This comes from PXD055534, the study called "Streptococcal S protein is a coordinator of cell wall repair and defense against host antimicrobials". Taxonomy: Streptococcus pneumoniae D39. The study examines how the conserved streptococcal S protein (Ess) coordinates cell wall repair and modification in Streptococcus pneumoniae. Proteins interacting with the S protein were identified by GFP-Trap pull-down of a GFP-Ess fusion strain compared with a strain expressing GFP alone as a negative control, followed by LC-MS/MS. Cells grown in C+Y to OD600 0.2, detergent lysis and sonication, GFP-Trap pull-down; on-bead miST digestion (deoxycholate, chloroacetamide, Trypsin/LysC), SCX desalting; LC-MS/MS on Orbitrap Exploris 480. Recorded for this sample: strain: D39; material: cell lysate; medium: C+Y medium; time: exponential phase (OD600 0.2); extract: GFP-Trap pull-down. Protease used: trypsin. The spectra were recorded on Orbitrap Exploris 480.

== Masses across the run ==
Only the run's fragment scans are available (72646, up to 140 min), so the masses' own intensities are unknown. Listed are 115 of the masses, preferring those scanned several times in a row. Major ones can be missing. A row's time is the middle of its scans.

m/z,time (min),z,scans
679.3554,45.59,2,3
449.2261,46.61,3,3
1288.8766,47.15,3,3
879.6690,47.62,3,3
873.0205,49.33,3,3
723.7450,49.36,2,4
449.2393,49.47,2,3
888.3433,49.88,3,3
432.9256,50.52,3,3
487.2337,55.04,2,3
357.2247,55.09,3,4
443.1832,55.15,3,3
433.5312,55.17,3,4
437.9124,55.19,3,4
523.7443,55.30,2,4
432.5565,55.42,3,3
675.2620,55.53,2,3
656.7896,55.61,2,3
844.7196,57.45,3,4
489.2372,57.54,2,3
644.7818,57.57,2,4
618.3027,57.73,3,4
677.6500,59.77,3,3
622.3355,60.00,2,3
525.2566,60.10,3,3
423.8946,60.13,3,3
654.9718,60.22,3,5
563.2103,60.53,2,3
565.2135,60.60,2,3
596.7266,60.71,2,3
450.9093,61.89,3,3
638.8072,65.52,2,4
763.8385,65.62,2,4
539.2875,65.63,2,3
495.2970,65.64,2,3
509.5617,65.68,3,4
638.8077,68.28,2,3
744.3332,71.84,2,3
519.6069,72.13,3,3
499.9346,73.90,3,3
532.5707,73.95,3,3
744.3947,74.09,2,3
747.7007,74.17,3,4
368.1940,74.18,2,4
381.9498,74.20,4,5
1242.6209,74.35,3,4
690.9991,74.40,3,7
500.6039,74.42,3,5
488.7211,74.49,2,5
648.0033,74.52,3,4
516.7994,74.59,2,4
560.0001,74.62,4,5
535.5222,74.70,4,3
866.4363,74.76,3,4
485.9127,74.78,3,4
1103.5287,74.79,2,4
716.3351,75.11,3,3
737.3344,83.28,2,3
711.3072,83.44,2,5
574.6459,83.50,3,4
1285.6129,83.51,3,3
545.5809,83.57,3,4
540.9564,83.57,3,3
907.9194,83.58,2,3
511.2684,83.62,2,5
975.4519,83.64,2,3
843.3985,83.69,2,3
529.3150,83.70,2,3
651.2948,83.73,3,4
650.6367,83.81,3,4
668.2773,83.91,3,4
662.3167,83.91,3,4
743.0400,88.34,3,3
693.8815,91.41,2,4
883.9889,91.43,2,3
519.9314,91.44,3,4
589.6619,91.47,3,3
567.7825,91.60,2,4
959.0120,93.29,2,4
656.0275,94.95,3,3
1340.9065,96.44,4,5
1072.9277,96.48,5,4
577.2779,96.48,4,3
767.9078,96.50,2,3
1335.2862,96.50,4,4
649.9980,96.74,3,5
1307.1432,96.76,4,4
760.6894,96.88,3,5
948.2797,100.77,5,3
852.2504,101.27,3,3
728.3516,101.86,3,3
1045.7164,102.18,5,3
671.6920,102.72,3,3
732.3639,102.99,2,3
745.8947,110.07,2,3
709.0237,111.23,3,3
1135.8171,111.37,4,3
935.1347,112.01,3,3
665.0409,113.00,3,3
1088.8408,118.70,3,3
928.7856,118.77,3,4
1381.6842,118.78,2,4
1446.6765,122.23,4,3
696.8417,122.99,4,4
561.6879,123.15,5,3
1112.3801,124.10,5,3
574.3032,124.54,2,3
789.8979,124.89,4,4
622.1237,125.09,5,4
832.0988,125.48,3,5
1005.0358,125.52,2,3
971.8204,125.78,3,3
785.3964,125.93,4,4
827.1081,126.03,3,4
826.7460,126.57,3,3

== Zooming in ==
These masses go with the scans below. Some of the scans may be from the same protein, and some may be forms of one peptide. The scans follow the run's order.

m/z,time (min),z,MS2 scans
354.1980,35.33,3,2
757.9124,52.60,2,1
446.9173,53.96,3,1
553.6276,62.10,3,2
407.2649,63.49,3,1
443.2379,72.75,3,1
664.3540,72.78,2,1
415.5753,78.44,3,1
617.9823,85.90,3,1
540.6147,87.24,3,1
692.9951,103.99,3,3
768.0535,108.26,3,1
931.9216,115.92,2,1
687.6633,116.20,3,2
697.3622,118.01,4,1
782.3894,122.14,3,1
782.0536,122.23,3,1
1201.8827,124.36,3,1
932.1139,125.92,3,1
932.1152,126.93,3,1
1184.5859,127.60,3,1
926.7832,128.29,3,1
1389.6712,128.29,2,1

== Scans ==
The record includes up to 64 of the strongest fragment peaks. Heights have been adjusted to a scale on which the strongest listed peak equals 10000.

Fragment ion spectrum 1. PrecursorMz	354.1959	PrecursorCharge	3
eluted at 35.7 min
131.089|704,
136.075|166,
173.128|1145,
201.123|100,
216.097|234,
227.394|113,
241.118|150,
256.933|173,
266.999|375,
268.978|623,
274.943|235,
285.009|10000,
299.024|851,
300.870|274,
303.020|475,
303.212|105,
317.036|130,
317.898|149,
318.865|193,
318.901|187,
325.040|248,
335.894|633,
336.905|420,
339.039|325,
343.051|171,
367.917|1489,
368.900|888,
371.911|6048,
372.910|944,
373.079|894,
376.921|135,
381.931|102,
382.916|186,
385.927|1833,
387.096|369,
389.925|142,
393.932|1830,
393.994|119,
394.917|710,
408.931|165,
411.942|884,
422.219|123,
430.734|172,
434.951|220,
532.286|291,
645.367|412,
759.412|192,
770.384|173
Best match: SLTNLNDRK
How sure: high
Source protein: S1 RNA binding domain (SPD_0802, A0A0H2ZMZ1)
Peaks accounted for: {"a2": 173.128, "y5": 645.367, "y4": 532.286, "y6": 759.412, "y7^2": 430.734, "y7-NH3^2": 422.219, "y2": 303.212, "b2": 201.123}

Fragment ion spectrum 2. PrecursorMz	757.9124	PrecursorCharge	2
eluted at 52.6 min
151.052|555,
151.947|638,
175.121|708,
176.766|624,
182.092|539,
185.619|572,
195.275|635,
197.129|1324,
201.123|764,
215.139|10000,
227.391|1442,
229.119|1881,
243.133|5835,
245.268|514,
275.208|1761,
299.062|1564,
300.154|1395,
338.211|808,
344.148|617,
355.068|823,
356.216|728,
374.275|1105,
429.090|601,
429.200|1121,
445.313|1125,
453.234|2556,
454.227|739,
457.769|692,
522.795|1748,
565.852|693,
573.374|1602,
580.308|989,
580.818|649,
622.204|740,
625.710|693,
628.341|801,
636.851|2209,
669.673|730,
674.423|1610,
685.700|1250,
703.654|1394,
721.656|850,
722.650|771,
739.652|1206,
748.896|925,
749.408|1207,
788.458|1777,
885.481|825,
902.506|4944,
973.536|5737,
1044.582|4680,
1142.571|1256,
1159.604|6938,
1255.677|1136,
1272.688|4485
Best match: EILDAANNTGAAVKK
How sure: very high
Source protein: Small ribosomal subunit protein uS7 (rpsG, Q04MH8)
Peaks accounted for: {"a2": 215.139, "y12": 1159.604, "b2": 243.133, "y10": 973.536, "y9": 902.506, "y11": 1044.582, "y13": 1272.688, "b4-H2O": 453.234, "y13^2": 636.851, "int(LD)": 229.119, "y8": 788.458, "y2": 275.208, "y11^2": 522.795, "y7": 674.423, "y6": 573.374, "int(LDA)": 300.154, "y12-NH3": 1142.571, "precursor-NH3^2": 749.408, "y13-NH3": 1255.677, "y4": 445.313, "y3": 374.275, "y12^2": 580.308, "precursor-H2O^2": 748.896, "y9-NH3": 885.481, "b3-H2O": 338.211, "y13-NH3^2": 628.341, "int(LD-CO)": 201.123, "b3": 356.216}

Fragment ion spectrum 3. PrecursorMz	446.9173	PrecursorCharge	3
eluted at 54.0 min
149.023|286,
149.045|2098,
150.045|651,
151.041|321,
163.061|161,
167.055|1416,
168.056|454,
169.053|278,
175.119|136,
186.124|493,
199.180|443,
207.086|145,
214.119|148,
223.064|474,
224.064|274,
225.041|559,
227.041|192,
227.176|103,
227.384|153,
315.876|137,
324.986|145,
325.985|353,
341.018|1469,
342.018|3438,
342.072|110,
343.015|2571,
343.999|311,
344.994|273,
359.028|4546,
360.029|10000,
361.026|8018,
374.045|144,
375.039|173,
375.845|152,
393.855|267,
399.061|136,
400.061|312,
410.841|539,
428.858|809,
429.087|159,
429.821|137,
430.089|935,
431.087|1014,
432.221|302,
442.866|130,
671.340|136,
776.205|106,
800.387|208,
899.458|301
Best match: LINVVETHQTGK
How sure: high
Source protein: UDP-N-acetylmuramoyl-L-alanyl-D-glutamate--L-lysine ligase (murE, Q04JL8)
Peaks accounted for: {"y2-H2O": 186.124, "a2": 199.180, "y8": 899.458, "y7": 800.387, "y6": 671.340, "b2": 227.176}

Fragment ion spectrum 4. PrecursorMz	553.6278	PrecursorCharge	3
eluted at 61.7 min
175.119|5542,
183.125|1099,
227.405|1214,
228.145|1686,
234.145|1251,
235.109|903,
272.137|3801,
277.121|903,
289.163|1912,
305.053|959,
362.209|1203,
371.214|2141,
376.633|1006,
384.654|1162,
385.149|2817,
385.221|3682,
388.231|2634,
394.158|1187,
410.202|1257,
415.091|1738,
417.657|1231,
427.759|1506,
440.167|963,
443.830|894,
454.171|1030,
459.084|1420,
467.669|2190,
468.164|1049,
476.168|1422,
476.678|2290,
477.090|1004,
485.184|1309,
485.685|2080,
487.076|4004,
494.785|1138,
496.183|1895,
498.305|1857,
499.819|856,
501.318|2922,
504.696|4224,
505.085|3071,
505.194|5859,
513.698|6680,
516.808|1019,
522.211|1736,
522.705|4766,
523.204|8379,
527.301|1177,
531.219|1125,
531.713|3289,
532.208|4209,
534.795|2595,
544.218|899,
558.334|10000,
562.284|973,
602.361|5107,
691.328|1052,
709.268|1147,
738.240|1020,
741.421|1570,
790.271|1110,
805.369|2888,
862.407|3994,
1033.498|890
Best match: RLDIKDLNEEAQSK
How sure: high
Source protein: S1 RNA binding domain (SPD_0802, A0A0H2ZMZ1)
Peaks accounted for: {"b3": 385.221, "y7": 805.369, "b6^2": 371.214, "b4": 498.305, "b6": 741.421, "b7^2": 427.759, "y2": 234.145, "y3": 362.209, "y6": 691.328, "y5": 562.284}

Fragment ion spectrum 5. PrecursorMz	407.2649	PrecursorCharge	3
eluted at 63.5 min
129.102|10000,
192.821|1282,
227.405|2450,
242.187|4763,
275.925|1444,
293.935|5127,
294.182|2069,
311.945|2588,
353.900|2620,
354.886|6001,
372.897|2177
Best match: unknown

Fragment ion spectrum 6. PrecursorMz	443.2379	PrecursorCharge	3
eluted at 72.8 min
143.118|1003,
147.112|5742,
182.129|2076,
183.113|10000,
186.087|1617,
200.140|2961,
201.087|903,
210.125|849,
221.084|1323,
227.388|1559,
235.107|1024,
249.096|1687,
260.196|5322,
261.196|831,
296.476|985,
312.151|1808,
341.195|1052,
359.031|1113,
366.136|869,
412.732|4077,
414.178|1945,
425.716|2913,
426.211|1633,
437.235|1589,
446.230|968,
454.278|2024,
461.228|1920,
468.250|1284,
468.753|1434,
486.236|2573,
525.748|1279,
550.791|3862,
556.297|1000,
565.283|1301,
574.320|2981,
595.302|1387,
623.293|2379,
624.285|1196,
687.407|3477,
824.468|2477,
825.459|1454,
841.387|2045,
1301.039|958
Best match: QVFEHLNAELK
How sure: very high
Source protein: L-lactate oxidase (lctO, A0A0H2ZRA5)
Peaks accounted for: {"y1": 147.112, "y2": 260.196, "y7^2": 412.732, "y9^2": 550.791, "y6": 687.407, "y5": 574.320, "a2": 200.140, "b7-H2O^2": 425.716, "b4-H2O": 486.236, "y7": 824.468, "b5-H2O": 623.293, "int(FEH)": 414.178, "b8-H2O^2": 461.228, "b5-H2O^2": 312.151, "b7-NH3^2": 426.211, "int(NA)": 186.087, "precursor-H2O^3": 437.235, "y8-H2O^2 isotope": 468.753, "y8-H2O^2": 468.250, "b9-H2O^2": 525.748, "b5-NH3": 624.285, "int(AE)": 201.087, "b2-H2O": 210.125}

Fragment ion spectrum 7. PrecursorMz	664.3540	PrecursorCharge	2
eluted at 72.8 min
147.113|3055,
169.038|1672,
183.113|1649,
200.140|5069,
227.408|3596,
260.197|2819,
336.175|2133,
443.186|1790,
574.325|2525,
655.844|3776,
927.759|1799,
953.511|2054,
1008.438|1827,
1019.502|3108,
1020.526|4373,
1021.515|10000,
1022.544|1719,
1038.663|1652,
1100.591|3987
The same neutral mass as scan 6, at another charge and at about the same time. The peaks in common include scan 6's y1, y2 and y5.
Best match: QVFEHLNAELK
How sure: very high
Source protein: L-lactate oxidase (lctO, A0A0H2ZRA5)
Peaks accounted for: {"a2": 200.140, "y9": 1100.591, "precursor-NH3^2": 655.844, "y1": 147.113, "y2": 260.197, "y5": 574.325, "y8": 953.511}

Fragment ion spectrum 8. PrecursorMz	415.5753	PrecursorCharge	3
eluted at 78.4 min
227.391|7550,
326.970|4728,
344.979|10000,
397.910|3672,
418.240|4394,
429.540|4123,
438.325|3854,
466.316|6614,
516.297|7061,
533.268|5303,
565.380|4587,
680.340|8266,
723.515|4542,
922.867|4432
Best match: RVPIVFDSGVR
How sure: high
Source protein: L-lactate oxidase (lctO, A0A0H2ZRA5)
Peaks accounted for: {"y6": 680.340, "b4": 466.316, "y5": 533.268, "b5": 565.380, "y4": 418.240}

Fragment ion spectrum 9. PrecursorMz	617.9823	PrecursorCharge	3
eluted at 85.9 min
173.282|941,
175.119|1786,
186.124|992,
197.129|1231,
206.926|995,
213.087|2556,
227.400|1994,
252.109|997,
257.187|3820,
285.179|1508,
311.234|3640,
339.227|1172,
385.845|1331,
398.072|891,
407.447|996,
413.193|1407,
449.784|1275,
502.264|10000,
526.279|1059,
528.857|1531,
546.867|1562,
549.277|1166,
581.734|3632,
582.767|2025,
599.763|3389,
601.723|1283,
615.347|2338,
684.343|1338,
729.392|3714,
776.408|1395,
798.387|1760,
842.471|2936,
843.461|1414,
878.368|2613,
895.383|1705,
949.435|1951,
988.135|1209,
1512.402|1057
Best match: GAHFIGTNPDLNIPTER
How sure: very high
Source protein: Hydrolase, haloacid dehalogenase-like family protein (SPD_1238, A0A0H2ZP43)
Peaks accounted for: {"y4": 502.264, "y6": 729.392, "y7": 842.471, "y5": 615.347, "y1": 175.119, "b8": 798.387, "b4": 413.193, "b7": 684.343, "b5": 526.279}

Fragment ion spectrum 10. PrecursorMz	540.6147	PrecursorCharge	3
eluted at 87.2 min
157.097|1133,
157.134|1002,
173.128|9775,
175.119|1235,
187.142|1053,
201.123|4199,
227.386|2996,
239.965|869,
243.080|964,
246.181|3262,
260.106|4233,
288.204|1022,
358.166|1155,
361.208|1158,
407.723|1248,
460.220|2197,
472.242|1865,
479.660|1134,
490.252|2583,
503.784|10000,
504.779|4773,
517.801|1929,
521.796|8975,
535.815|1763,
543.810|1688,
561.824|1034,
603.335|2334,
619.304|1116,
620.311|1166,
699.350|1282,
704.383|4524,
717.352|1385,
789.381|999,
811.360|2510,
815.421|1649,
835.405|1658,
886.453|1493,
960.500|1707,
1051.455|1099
Best match: TVMQLSGAQTIEDVK
How sure: very high
Source protein: L-lactate oxidase (lctO, A0A0H2ZRA5)
Peaks accounted for: {"a2": 173.128, "y6": 704.383, "int(MQ)": 260.106, "b2": 201.123, "y2": 246.181, "y4": 490.252, "y5": 603.335, "b4": 460.220, "y4-H2O": 472.242, "y9": 960.500, "y7-NH3": 815.421, "y8-NH3": 886.453, "b7-H2O": 699.350, "y7-H2O^2": 407.723, "y3": 361.208}

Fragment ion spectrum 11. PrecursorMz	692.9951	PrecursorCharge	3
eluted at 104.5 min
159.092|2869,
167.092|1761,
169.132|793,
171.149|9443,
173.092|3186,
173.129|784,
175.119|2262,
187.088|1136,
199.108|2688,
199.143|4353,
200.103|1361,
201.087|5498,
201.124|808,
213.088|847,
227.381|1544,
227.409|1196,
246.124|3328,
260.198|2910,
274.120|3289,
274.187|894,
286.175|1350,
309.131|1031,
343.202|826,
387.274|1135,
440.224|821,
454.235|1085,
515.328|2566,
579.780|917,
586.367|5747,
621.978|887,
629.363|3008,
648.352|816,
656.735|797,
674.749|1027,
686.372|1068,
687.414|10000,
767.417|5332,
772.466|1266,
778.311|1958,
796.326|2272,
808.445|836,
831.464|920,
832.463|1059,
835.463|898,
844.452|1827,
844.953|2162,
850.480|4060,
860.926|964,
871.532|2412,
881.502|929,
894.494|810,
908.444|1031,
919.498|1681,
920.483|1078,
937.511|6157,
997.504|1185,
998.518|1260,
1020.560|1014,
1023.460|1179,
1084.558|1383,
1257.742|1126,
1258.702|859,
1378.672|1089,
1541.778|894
Best match: VVSWYDNEM(ox)SYTAQLVR
How sure: very high
Source protein: Glyceraldehyde-3-phosphate dehydrogenase (gap, A0A0H2ZNS0)
Peaks accounted for: {"y6": 687.414, "a2": 171.149, "y8": 937.511, "y5": 586.367, "b2": 199.143, "y7": 850.480, "int(SW-CO)": 246.124, "int(SW)": 274.120, "int(TA)": 173.092, "W immonium": 159.092, "y4": 515.328, "y1": 175.119, "y8-H2O": 919.498, "y9": 1084.558, "int(AQ)": 200.103, "b3": 286.175, "y3": 387.274, "y8-NH3": 920.483, "y7-H2O": 832.463, "y2": 274.187}

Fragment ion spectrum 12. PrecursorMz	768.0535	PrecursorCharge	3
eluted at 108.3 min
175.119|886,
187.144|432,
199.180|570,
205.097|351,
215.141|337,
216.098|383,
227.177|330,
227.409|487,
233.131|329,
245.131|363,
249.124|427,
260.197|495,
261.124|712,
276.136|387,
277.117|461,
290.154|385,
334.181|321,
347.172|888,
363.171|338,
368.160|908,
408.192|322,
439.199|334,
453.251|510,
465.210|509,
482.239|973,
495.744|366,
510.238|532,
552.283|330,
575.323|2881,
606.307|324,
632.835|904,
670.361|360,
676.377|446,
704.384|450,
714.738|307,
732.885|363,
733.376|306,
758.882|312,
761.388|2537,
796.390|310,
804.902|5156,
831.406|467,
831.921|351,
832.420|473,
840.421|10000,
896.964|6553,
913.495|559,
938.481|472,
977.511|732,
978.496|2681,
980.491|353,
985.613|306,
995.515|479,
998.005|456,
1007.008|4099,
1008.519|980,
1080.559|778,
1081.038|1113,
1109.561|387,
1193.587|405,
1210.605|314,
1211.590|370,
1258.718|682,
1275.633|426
Best match: AAFGYIASGAEDTFTLRENIR
How sure: very high
Source protein: L-lactate oxidase (lctO, A0A0H2ZRA5)
Peaks accounted for: {"y15^2": 840.421, "y16^2": 896.964, "y14^2": 804.902, "y18^2": 1007.008, "y9^2": 575.323, "y17^2": 978.496, "y13^2": 761.388, "a5": 482.239, "int(FGY)": 368.160, "y10^2": 632.835, "b4": 347.172, "y1": 175.119, "b5": 510.238, "y18-H2O^2": 998.005, "int(TL-CO)": 187.144, "int(TF)": 249.124, "int(AFG)": 276.136, "b3": 290.154, "int(ASG)": 216.098, "y12^2": 732.885, "y5-NH3": 670.361, "int(FG)": 205.097, "int(TL)": 215.141, "int(AFGY)": 439.199, "y14-NH3^2": 796.390}

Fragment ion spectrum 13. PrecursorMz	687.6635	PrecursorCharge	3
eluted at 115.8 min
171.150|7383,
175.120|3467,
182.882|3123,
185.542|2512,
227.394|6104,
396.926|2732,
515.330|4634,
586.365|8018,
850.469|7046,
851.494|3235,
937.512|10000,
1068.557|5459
Against scan 11, the neutral mass is about 15.99 Da lighter. The peaks in common include that scan's y1, y4, y5, y7 and y8. Shifted by that mass: that scan's y9 to 1068.557.
Best match: VVSWYDNEMSYTAQLVR
How sure: high
Source protein: Glyceraldehyde-3-phosphate dehydrogenase (gap, A0A0H2ZNS0)
Peaks accounted for: {"y8": 937.512, "y5": 586.365, "a2": 171.150, "y7": 850.469, "y9": 1068.557, "y4": 515.330, "y1": 175.120}

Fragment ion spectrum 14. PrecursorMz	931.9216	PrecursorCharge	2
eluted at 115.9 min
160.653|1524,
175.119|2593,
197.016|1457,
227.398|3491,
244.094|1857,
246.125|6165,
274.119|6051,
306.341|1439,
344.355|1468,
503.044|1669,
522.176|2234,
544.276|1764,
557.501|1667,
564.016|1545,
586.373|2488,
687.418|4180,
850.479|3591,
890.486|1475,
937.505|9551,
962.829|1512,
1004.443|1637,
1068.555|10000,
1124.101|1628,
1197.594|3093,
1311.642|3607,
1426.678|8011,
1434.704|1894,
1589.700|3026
Against scan 13, the neutral mass is about 198.14 Da lighter. Recurring here: scan 13's y1, y5, y7, y8 and y9.
Best match: SWYDNEMSYTAQLVR
How sure: very high
Source protein: Glyceraldehyde-3-phosphate dehydrogenase (gap, A0A0H2ZNS0)
Peaks accounted for: {"y9": 1068.555, "y8": 937.505, "y12": 1426.678, "a2": 246.125, "b2": 274.119, "y6": 687.418, "y11": 1311.642, "y7": 850.479, "y10": 1197.594, "y13": 1589.700, "y1": 175.119, "y5": 586.373, "int(NE)": 244.094}

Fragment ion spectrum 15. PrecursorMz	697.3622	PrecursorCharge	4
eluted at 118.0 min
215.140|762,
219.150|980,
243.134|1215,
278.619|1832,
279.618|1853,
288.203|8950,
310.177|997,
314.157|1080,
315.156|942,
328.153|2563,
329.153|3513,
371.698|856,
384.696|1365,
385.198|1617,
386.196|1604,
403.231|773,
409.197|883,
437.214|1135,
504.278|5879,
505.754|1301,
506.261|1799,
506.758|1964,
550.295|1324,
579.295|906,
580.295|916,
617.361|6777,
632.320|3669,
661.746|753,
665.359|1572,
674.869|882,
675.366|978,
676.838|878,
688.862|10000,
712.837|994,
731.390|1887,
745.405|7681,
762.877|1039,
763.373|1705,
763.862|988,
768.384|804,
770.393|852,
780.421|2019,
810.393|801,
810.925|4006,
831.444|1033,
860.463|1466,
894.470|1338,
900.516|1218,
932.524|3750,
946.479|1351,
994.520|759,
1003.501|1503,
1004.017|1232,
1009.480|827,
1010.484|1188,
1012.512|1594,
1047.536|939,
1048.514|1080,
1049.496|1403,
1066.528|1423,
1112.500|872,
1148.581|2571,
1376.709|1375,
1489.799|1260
Best match: AVEHLGLEREELIMVGDNYLTDIR via the M+1 peak
How sure: very high
Source protein: Hydrolase, haloacid dehalogenase-like family protein (SPD_1238, A0A0H2ZP43)
Peaks accounted for: {"b12^2": 688.862, "y2": 288.203, "b13^2": 745.405, "y5": 617.361, "y4": 504.278, "b14^2": 810.925, "b11^2": 632.320, "y6": 780.421, "b18^2": 1003.501, "b15^2": 860.463, "y9": 1066.528, "y9-NH3": 1049.496, "b12": 1376.709, "b17^2": 946.479, "y7": 894.470, "b5": 550.295, "b13": 1489.799, "int(LE)": 243.134, "y8 isotope": 1010.484, "b4": 437.214, "y9-H2O": 1048.514, "b8-H2O": 831.444, "y8": 1009.480, "y3": 403.231, "int(LT)": 215.140}

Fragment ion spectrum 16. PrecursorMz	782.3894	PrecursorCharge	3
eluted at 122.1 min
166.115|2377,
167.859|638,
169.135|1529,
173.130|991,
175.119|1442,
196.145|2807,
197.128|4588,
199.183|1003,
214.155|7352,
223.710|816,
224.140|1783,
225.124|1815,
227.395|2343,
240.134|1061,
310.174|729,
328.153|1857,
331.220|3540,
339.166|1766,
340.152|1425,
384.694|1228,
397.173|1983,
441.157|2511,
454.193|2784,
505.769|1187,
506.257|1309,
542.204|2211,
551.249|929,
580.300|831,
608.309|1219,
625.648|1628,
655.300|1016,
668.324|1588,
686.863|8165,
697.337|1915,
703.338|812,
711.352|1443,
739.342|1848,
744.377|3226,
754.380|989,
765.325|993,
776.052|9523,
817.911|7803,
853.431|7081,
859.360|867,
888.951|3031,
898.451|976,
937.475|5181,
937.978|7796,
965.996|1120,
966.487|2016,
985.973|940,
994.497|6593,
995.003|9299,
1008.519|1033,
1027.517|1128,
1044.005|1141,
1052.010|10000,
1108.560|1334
Best match: QIDGGPAAFDSLQEVAEAVDRR via the M+1 peak
How sure: very high
Source protein: L-lactate oxidase (lctO, A0A0H2ZRA5)
Peaks accounted for: {"y20^2": 1052.010, "precursor-H2O^3": 776.052, "y19^2 isotope": 995.003, "y12^2": 686.863, "y14^2": 817.911, "y17^2 isotope": 937.978, "a2": 214.155, "y15^2": 853.431, "y19^2": 994.497, "y17^2": 937.475, "y2": 331.220, "y13^2": 744.377, "y16^2": 888.951, "b5-NH3": 454.193, "y2^2": 166.115, "b4-NH3": 397.173, "b2-NH3": 225.124, "b2-H2O": 224.140, "b3-H2O": 339.166, "y1": 175.119, "b3-NH3": 340.152, "y21^2": 1108.560, "y9-NH3": 1027.517, "int(PAA)": 240.134, "b6-NH3": 551.249}

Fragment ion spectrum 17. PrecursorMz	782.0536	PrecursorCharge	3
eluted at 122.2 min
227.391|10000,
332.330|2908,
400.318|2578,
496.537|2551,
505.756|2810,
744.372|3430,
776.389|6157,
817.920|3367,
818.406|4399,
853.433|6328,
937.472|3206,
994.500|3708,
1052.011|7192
Best match: QIDGGPAAFDSLQEVAEAVDRR
How sure: high
Source protein: L-lactate oxidase (lctO, A0A0H2ZRA5)
Peaks accounted for: {"y20^2": 1052.011, "y15^2": 853.433, "precursor-NH3^3": 776.389, "y19^2": 994.500, "y13^2": 744.372, "y14^2": 817.920, "y17^2": 937.472}

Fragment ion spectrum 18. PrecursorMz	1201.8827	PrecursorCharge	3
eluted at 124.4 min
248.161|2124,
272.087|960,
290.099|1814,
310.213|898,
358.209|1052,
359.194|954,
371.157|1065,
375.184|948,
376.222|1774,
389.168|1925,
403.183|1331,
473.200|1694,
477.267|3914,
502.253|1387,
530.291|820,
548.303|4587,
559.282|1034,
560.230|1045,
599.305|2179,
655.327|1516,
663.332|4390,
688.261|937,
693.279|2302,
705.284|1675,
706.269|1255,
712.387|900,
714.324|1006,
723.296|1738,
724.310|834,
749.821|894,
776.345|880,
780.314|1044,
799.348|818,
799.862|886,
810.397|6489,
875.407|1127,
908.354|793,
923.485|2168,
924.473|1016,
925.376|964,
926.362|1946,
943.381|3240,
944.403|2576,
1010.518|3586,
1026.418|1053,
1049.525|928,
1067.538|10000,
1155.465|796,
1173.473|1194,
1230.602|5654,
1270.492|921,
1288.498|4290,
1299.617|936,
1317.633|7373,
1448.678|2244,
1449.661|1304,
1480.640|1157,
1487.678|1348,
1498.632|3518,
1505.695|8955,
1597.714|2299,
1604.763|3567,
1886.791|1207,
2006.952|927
Best match: AASNESYGYTEDPIVSSDIVGMSYGSLFDATQTK
How sure: very high
Source protein: Glyceraldehyde-3-phosphate dehydrogenase (gap, A0A0H2ZNS0)
Peaks accounted for: {"y10": 1067.538, "y14": 1505.695, "y12": 1317.633, "y7": 810.397, "y11": 1230.602, "y5": 548.303, "y6": 663.332, "b12": 1288.498, "y4": 477.267, "y9": 1010.518, "y15": 1604.763, "b14": 1498.632, "b9": 943.381, "b15": 1597.714, "y13": 1448.678, "int(PIVSSD)": 599.305, "y8": 923.485, "y2": 248.161, "b9-NH3": 926.362, "int(VSSD)": 389.168, "int(SSD)": 290.099, "y3": 376.222, "b7": 723.296, "b5": 473.200, "b7-H2O": 705.284, "y14-H2O": 1487.678, "int(SSDI)": 403.183, "b7-NH3": 706.269, "b18": 1886.791, "b11": 1173.473, "b10-H2O": 1026.418, "y3-H2O": 358.209, "b6": 560.230, "b8": 780.314, "b9-H2O": 925.376, "int(SSD-H2O)": 272.087, "y3-NH3": 359.194, "y12-H2O": 1299.617, "y10-H2O": 1049.525, "y19": 2006.952, "b12-H2O": 1270.492, "int(PIV)": 310.213, "y5-H2O": 530.291, "b11-H2O": 1155.465}

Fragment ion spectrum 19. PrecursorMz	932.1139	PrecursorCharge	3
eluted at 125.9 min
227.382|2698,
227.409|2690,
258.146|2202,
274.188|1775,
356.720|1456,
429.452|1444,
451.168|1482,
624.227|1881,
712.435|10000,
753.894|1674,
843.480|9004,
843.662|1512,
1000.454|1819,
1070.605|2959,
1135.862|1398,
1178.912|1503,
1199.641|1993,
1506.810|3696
Best match: EATGNDALEVFETAM(ox)ENIMPVLEVR
How sure: high
Source protein: Small ribosomal subunit protein uS7 (rpsG, Q04MH8)
Peaks accounted for: {"y6": 712.435, "y7": 843.480, "y9": 1070.605, "y10": 1199.641, "b10": 1000.454, "y2": 274.188, "y6^2": 356.720}

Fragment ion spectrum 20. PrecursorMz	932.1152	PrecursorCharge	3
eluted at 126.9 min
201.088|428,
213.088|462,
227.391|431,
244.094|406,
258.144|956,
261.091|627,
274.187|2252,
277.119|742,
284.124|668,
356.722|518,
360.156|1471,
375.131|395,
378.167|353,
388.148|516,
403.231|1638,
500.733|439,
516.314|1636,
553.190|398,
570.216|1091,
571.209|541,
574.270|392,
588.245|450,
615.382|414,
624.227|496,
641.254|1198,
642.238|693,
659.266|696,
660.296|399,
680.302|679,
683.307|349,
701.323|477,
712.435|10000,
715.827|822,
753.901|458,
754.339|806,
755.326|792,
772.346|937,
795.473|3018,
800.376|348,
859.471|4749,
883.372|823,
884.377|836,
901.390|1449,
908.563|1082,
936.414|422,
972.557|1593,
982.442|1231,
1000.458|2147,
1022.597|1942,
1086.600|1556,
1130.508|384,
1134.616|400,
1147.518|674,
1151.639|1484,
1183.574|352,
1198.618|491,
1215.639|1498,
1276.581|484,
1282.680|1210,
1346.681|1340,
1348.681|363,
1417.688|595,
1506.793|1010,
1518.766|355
Same precursor as scan 19. A modification may sit on another residue here, which would move the fragments between the two sites. Shared peaks include that scan's b10, y2, y6 and y6^2.
Best match: EATGNDALEVFETAMENIM(ox)PVLEVR
How sure: very high
Source protein: Small ribosomal subunit protein uS7 (rpsG, Q04MH8)
Peaks accounted for: {"y6": 712.435, "y7": 859.471, "y7-CH4SO": 795.473, "y2": 274.187, "b10": 1000.458, "y9-CH4SO": 1022.597, "y3": 403.231, "y4": 516.314, "y8": 972.557, "y9": 1086.600, "y10": 1215.639, "y10-CH4SO": 1151.639, "int(FET-H2O)": 360.156, "b9": 901.390, "y11": 1346.681, "b10-H2O": 982.442, "y11-CH4SO": 1282.680, "b7-H2O": 641.254, "b6-H2O": 570.216, "y8-CH4SO": 908.563, "b8": 772.346, "b9-H2O isotope": 884.377, "b9-H2O": 883.372, "b8-H2O": 754.339, "b8-NH3": 755.326, "int(FE)": 277.119, "b7": 659.266, "b7-NH3": 642.238, "b11": 1147.518, "b3-H2O": 284.124, "int(ME)": 261.091, "y6^2": 356.722, "int(TGND)": 388.148, "y10-NH3": 1198.618, "b12": 1276.581, "b2": 201.088, "y5": 615.382, "int(EN)": 244.094, "int(MEN)": 375.131, "b11-NH3": 1130.508, "y13": 1518.766, "int(FET)": 378.167}

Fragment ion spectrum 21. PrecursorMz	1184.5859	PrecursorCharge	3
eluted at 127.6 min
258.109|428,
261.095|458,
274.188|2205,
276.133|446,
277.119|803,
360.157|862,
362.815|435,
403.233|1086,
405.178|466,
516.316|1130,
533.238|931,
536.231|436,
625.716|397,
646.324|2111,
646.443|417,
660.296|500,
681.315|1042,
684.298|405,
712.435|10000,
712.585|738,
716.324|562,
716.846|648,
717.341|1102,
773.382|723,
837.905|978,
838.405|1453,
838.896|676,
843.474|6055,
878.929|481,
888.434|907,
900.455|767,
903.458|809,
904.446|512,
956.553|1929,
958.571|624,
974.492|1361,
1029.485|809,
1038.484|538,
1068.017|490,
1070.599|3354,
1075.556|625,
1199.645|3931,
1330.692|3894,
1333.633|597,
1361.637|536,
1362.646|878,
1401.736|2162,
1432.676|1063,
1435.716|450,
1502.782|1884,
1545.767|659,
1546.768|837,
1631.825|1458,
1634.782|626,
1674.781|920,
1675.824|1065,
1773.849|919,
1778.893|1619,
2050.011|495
Compared with scan 20, the neutral mass is about 757.41 Da heavier. Recurring here: that scan's y2, y3, y4 and y6.
Best match: GAFEQIKEATGNDALEVFETAMENIMPVLEVR
How sure: very high
Source protein: Small ribosomal subunit protein uS7 (rpsG, Q04MH8)
Peaks accounted for: {"y6": 712.435, "y7": 843.474, "y10": 1199.645, "y11": 1330.692, "y9": 1070.599, "y2": 274.188, "y12": 1401.736, "b6": 646.324, "y8": 956.553, "y13": 1502.782, "y15": 1778.893, "y14": 1631.825, "b16^2 isotope": 838.405, "b9": 974.492, "y4": 516.316, "b14^2 isotope": 717.341, "y3": 403.233, "b14": 1432.676, "b13^2": 681.315, "b16^2": 837.905, "b5": 533.238, "b16": 1674.781, "b17": 1773.849, "b13 isotope": 1362.646, "b15 isotope": 1546.768, "b8": 903.458, "int(FE)": 277.119, "b15^2": 773.382, "b15": 1545.767, "b14^2": 716.846, "b10": 1075.556, "b13": 1361.637, "b19": 2050.011, "b17-NH3^2": 878.929, "b4": 405.178, "b3": 276.133, "int(EQ)": 258.109}

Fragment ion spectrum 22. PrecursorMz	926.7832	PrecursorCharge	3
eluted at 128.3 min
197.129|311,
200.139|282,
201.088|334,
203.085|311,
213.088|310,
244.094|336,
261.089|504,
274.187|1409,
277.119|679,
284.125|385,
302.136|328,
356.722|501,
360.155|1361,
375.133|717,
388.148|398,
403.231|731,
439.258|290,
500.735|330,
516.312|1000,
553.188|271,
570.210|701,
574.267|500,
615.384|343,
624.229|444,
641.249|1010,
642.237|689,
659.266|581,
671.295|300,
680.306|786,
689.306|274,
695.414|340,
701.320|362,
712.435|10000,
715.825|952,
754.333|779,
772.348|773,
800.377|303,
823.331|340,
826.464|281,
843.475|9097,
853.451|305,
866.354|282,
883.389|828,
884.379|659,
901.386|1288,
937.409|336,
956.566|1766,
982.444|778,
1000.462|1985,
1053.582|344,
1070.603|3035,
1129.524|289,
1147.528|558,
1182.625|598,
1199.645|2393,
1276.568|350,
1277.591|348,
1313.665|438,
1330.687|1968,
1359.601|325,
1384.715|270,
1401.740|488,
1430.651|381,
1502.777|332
Against scan 19, the neutral mass is about 15.99 Da lighter. The peaks in common include that scan's b10, y2, y6, y6^2, y7, y9 and y10.
Best match: EATGNDALEVFETAMENIMPVLEVR
How sure: very high
Source protein: Small ribosomal subunit protein uS7 (rpsG, Q04MH8)
Peaks accounted for: {"y6": 712.435, "y7": 843.475, "y9": 1070.603, "y10": 1199.645, "b10": 1000.462, "y11": 1330.687, "y8": 956.566, "y2": 274.187, "b9": 901.386, "b7-H2O": 641.249, "y4": 516.312, "b9-H2O": 883.389, "b8-H2O": 754.333, "b10-H2O": 982.444, "b8": 772.348, "y3": 403.231, "int(MEN)": 375.133, "b6-H2O": 570.210, "b7-NH3": 642.237, "int(FE)": 277.119, "y10-NH3": 1182.625, "b7": 659.266, "b11": 1147.528, "int(ME)": 261.089, "y6^2": 356.722, "y12": 1401.740, "y11-NH3": 1313.665, "int(TGND)": 388.148, "b3-H2O": 284.125, "b14-H2O": 1430.651, "b12": 1276.568, "y9-NH3": 1053.582, "y5": 615.384, "y6-NH3": 695.414, "int(EN)": 244.094, "b2": 201.088, "y13": 1502.777, "b3": 302.136, "b13-H2O": 1359.601, "int(PV)": 197.129, "int(AM)": 203.085, "int(PVLE)": 439.258, "b11-H2O": 1129.524}

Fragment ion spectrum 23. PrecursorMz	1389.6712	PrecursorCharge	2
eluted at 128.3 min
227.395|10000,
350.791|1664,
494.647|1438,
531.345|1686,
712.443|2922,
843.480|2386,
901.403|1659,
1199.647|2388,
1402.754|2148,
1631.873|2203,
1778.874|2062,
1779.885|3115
The same neutral mass as scan 22, in a different charge state and at about the same time. Recurring here: scan 22's b9, y6, y7 and y10.
Best match: EATGNDALEVFETAMENIMPVLEVR
How sure: low
Source protein: Small ribosomal subunit protein uS7 (rpsG, Q04MH8), if the peptide is right
Peaks accounted for: {"y15 isotope": 1779.885, "y6": 712.443, "y10": 1199.647, "y7": 843.480, "y15": 1778.874, "b9": 901.403}

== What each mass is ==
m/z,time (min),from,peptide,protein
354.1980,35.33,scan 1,SLTNLNDRK,S1 RNA binding domain (A0A0H2ZMZ1)
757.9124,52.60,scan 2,EILDAANNTGAAVKK,rpsG
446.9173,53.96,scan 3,LINVVETHQTGK,murE
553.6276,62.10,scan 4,RLDIKDLNEEAQSK,S1 RNA binding domain (A0A0H2ZMZ1)
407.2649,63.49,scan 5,no label,-
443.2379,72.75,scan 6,QVFEHLNAELK,lctO
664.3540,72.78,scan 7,QVFEHLNAELK,lctO
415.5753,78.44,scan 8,RVPIVFDSGVR,lctO
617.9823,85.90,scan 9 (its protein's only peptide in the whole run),GAHFIGTNPDLNIPTER,"Hydrolase, haloacid dehalogenase-like family protein (A0A0H2ZP43) (rests on one peptide)"
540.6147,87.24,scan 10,TVMQLSGAQTIEDVK,lctO
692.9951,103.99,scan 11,VVSWYDNEM(ox)SYTAQLVR,gap
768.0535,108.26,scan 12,AAFGYIASGAEDTFTLRENIR,lctO
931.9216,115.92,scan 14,SWYDNEMSYTAQLVR,gap
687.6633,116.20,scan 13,VVSWYDNEMSYTAQLVR,gap
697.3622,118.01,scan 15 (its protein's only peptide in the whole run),AVEHLGLEREELIMVGDNYLTDIR via the M+1 peak,"Hydrolase, haloacid dehalogenase-like family protein (A0A0H2ZP43) (rests on one peptide)"
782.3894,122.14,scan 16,QIDGGPAAFDSLQEVAEAVDRR via the M+1 peak,lctO
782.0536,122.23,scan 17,QIDGGPAAFDSLQEVAEAVDRR,lctO
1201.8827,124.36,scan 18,AASNESYGYTEDPIVSSDIVGMSYGSLFDATQTK,gap
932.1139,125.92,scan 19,EATGNDALEVFETAM(ox)ENIMPVLEVR,rpsG
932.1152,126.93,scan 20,EATGNDALEVFETAMENIM(ox)PVLEVR,rpsG
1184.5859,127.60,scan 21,GAFEQIKEATGNDALEVFETAMENIMPVLEVR,rpsG
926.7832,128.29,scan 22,EATGNDALEVFETAMENIMPVLEVR,rpsG
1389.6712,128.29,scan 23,EATGNDALEVFETAMENIMPVLEVR (uncertain),"rpsG, if the peptide is right"

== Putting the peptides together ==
- Scans 1 and 4: 2 peptides of S1 RNA binding domain (SPD_0802, A0A0H2ZMZ1). These scans cover residues 60-68 and 565-578 of its 709 residues.
- Scans 2, 19, 20, 21 and 22: 3 peptides of Small ribosomal subunit protein uS7 (rpsG, Q04MH8). These scans cover residues 45-76 and 123-137 of its 156 residues. Scan 23 may belong here too.
- Scans 6, 7, 8, 10, 12, 16 and 17: 5 peptides of L-lactate oxidase (lctO, A0A0H2ZRA5). These scans cover residues 31-51, 263-294 and 330-355 of its 378 residues.
- Scans 9 and 15: 2 peptides of Hydrolase, haloacid dehalogenase-like family protein (SPD_1238, A0A0H2ZP43). These scans cover residues 139-155 and 190-213 of its 257 residues.
- Scans 11, 13, 14 and 18: 3 peptides of Glyceraldehyde-3-phosphate dehydrogenase (gap, A0A0H2ZNS0). These scans cover residues 264-297 and 309-325 of its 335 residues.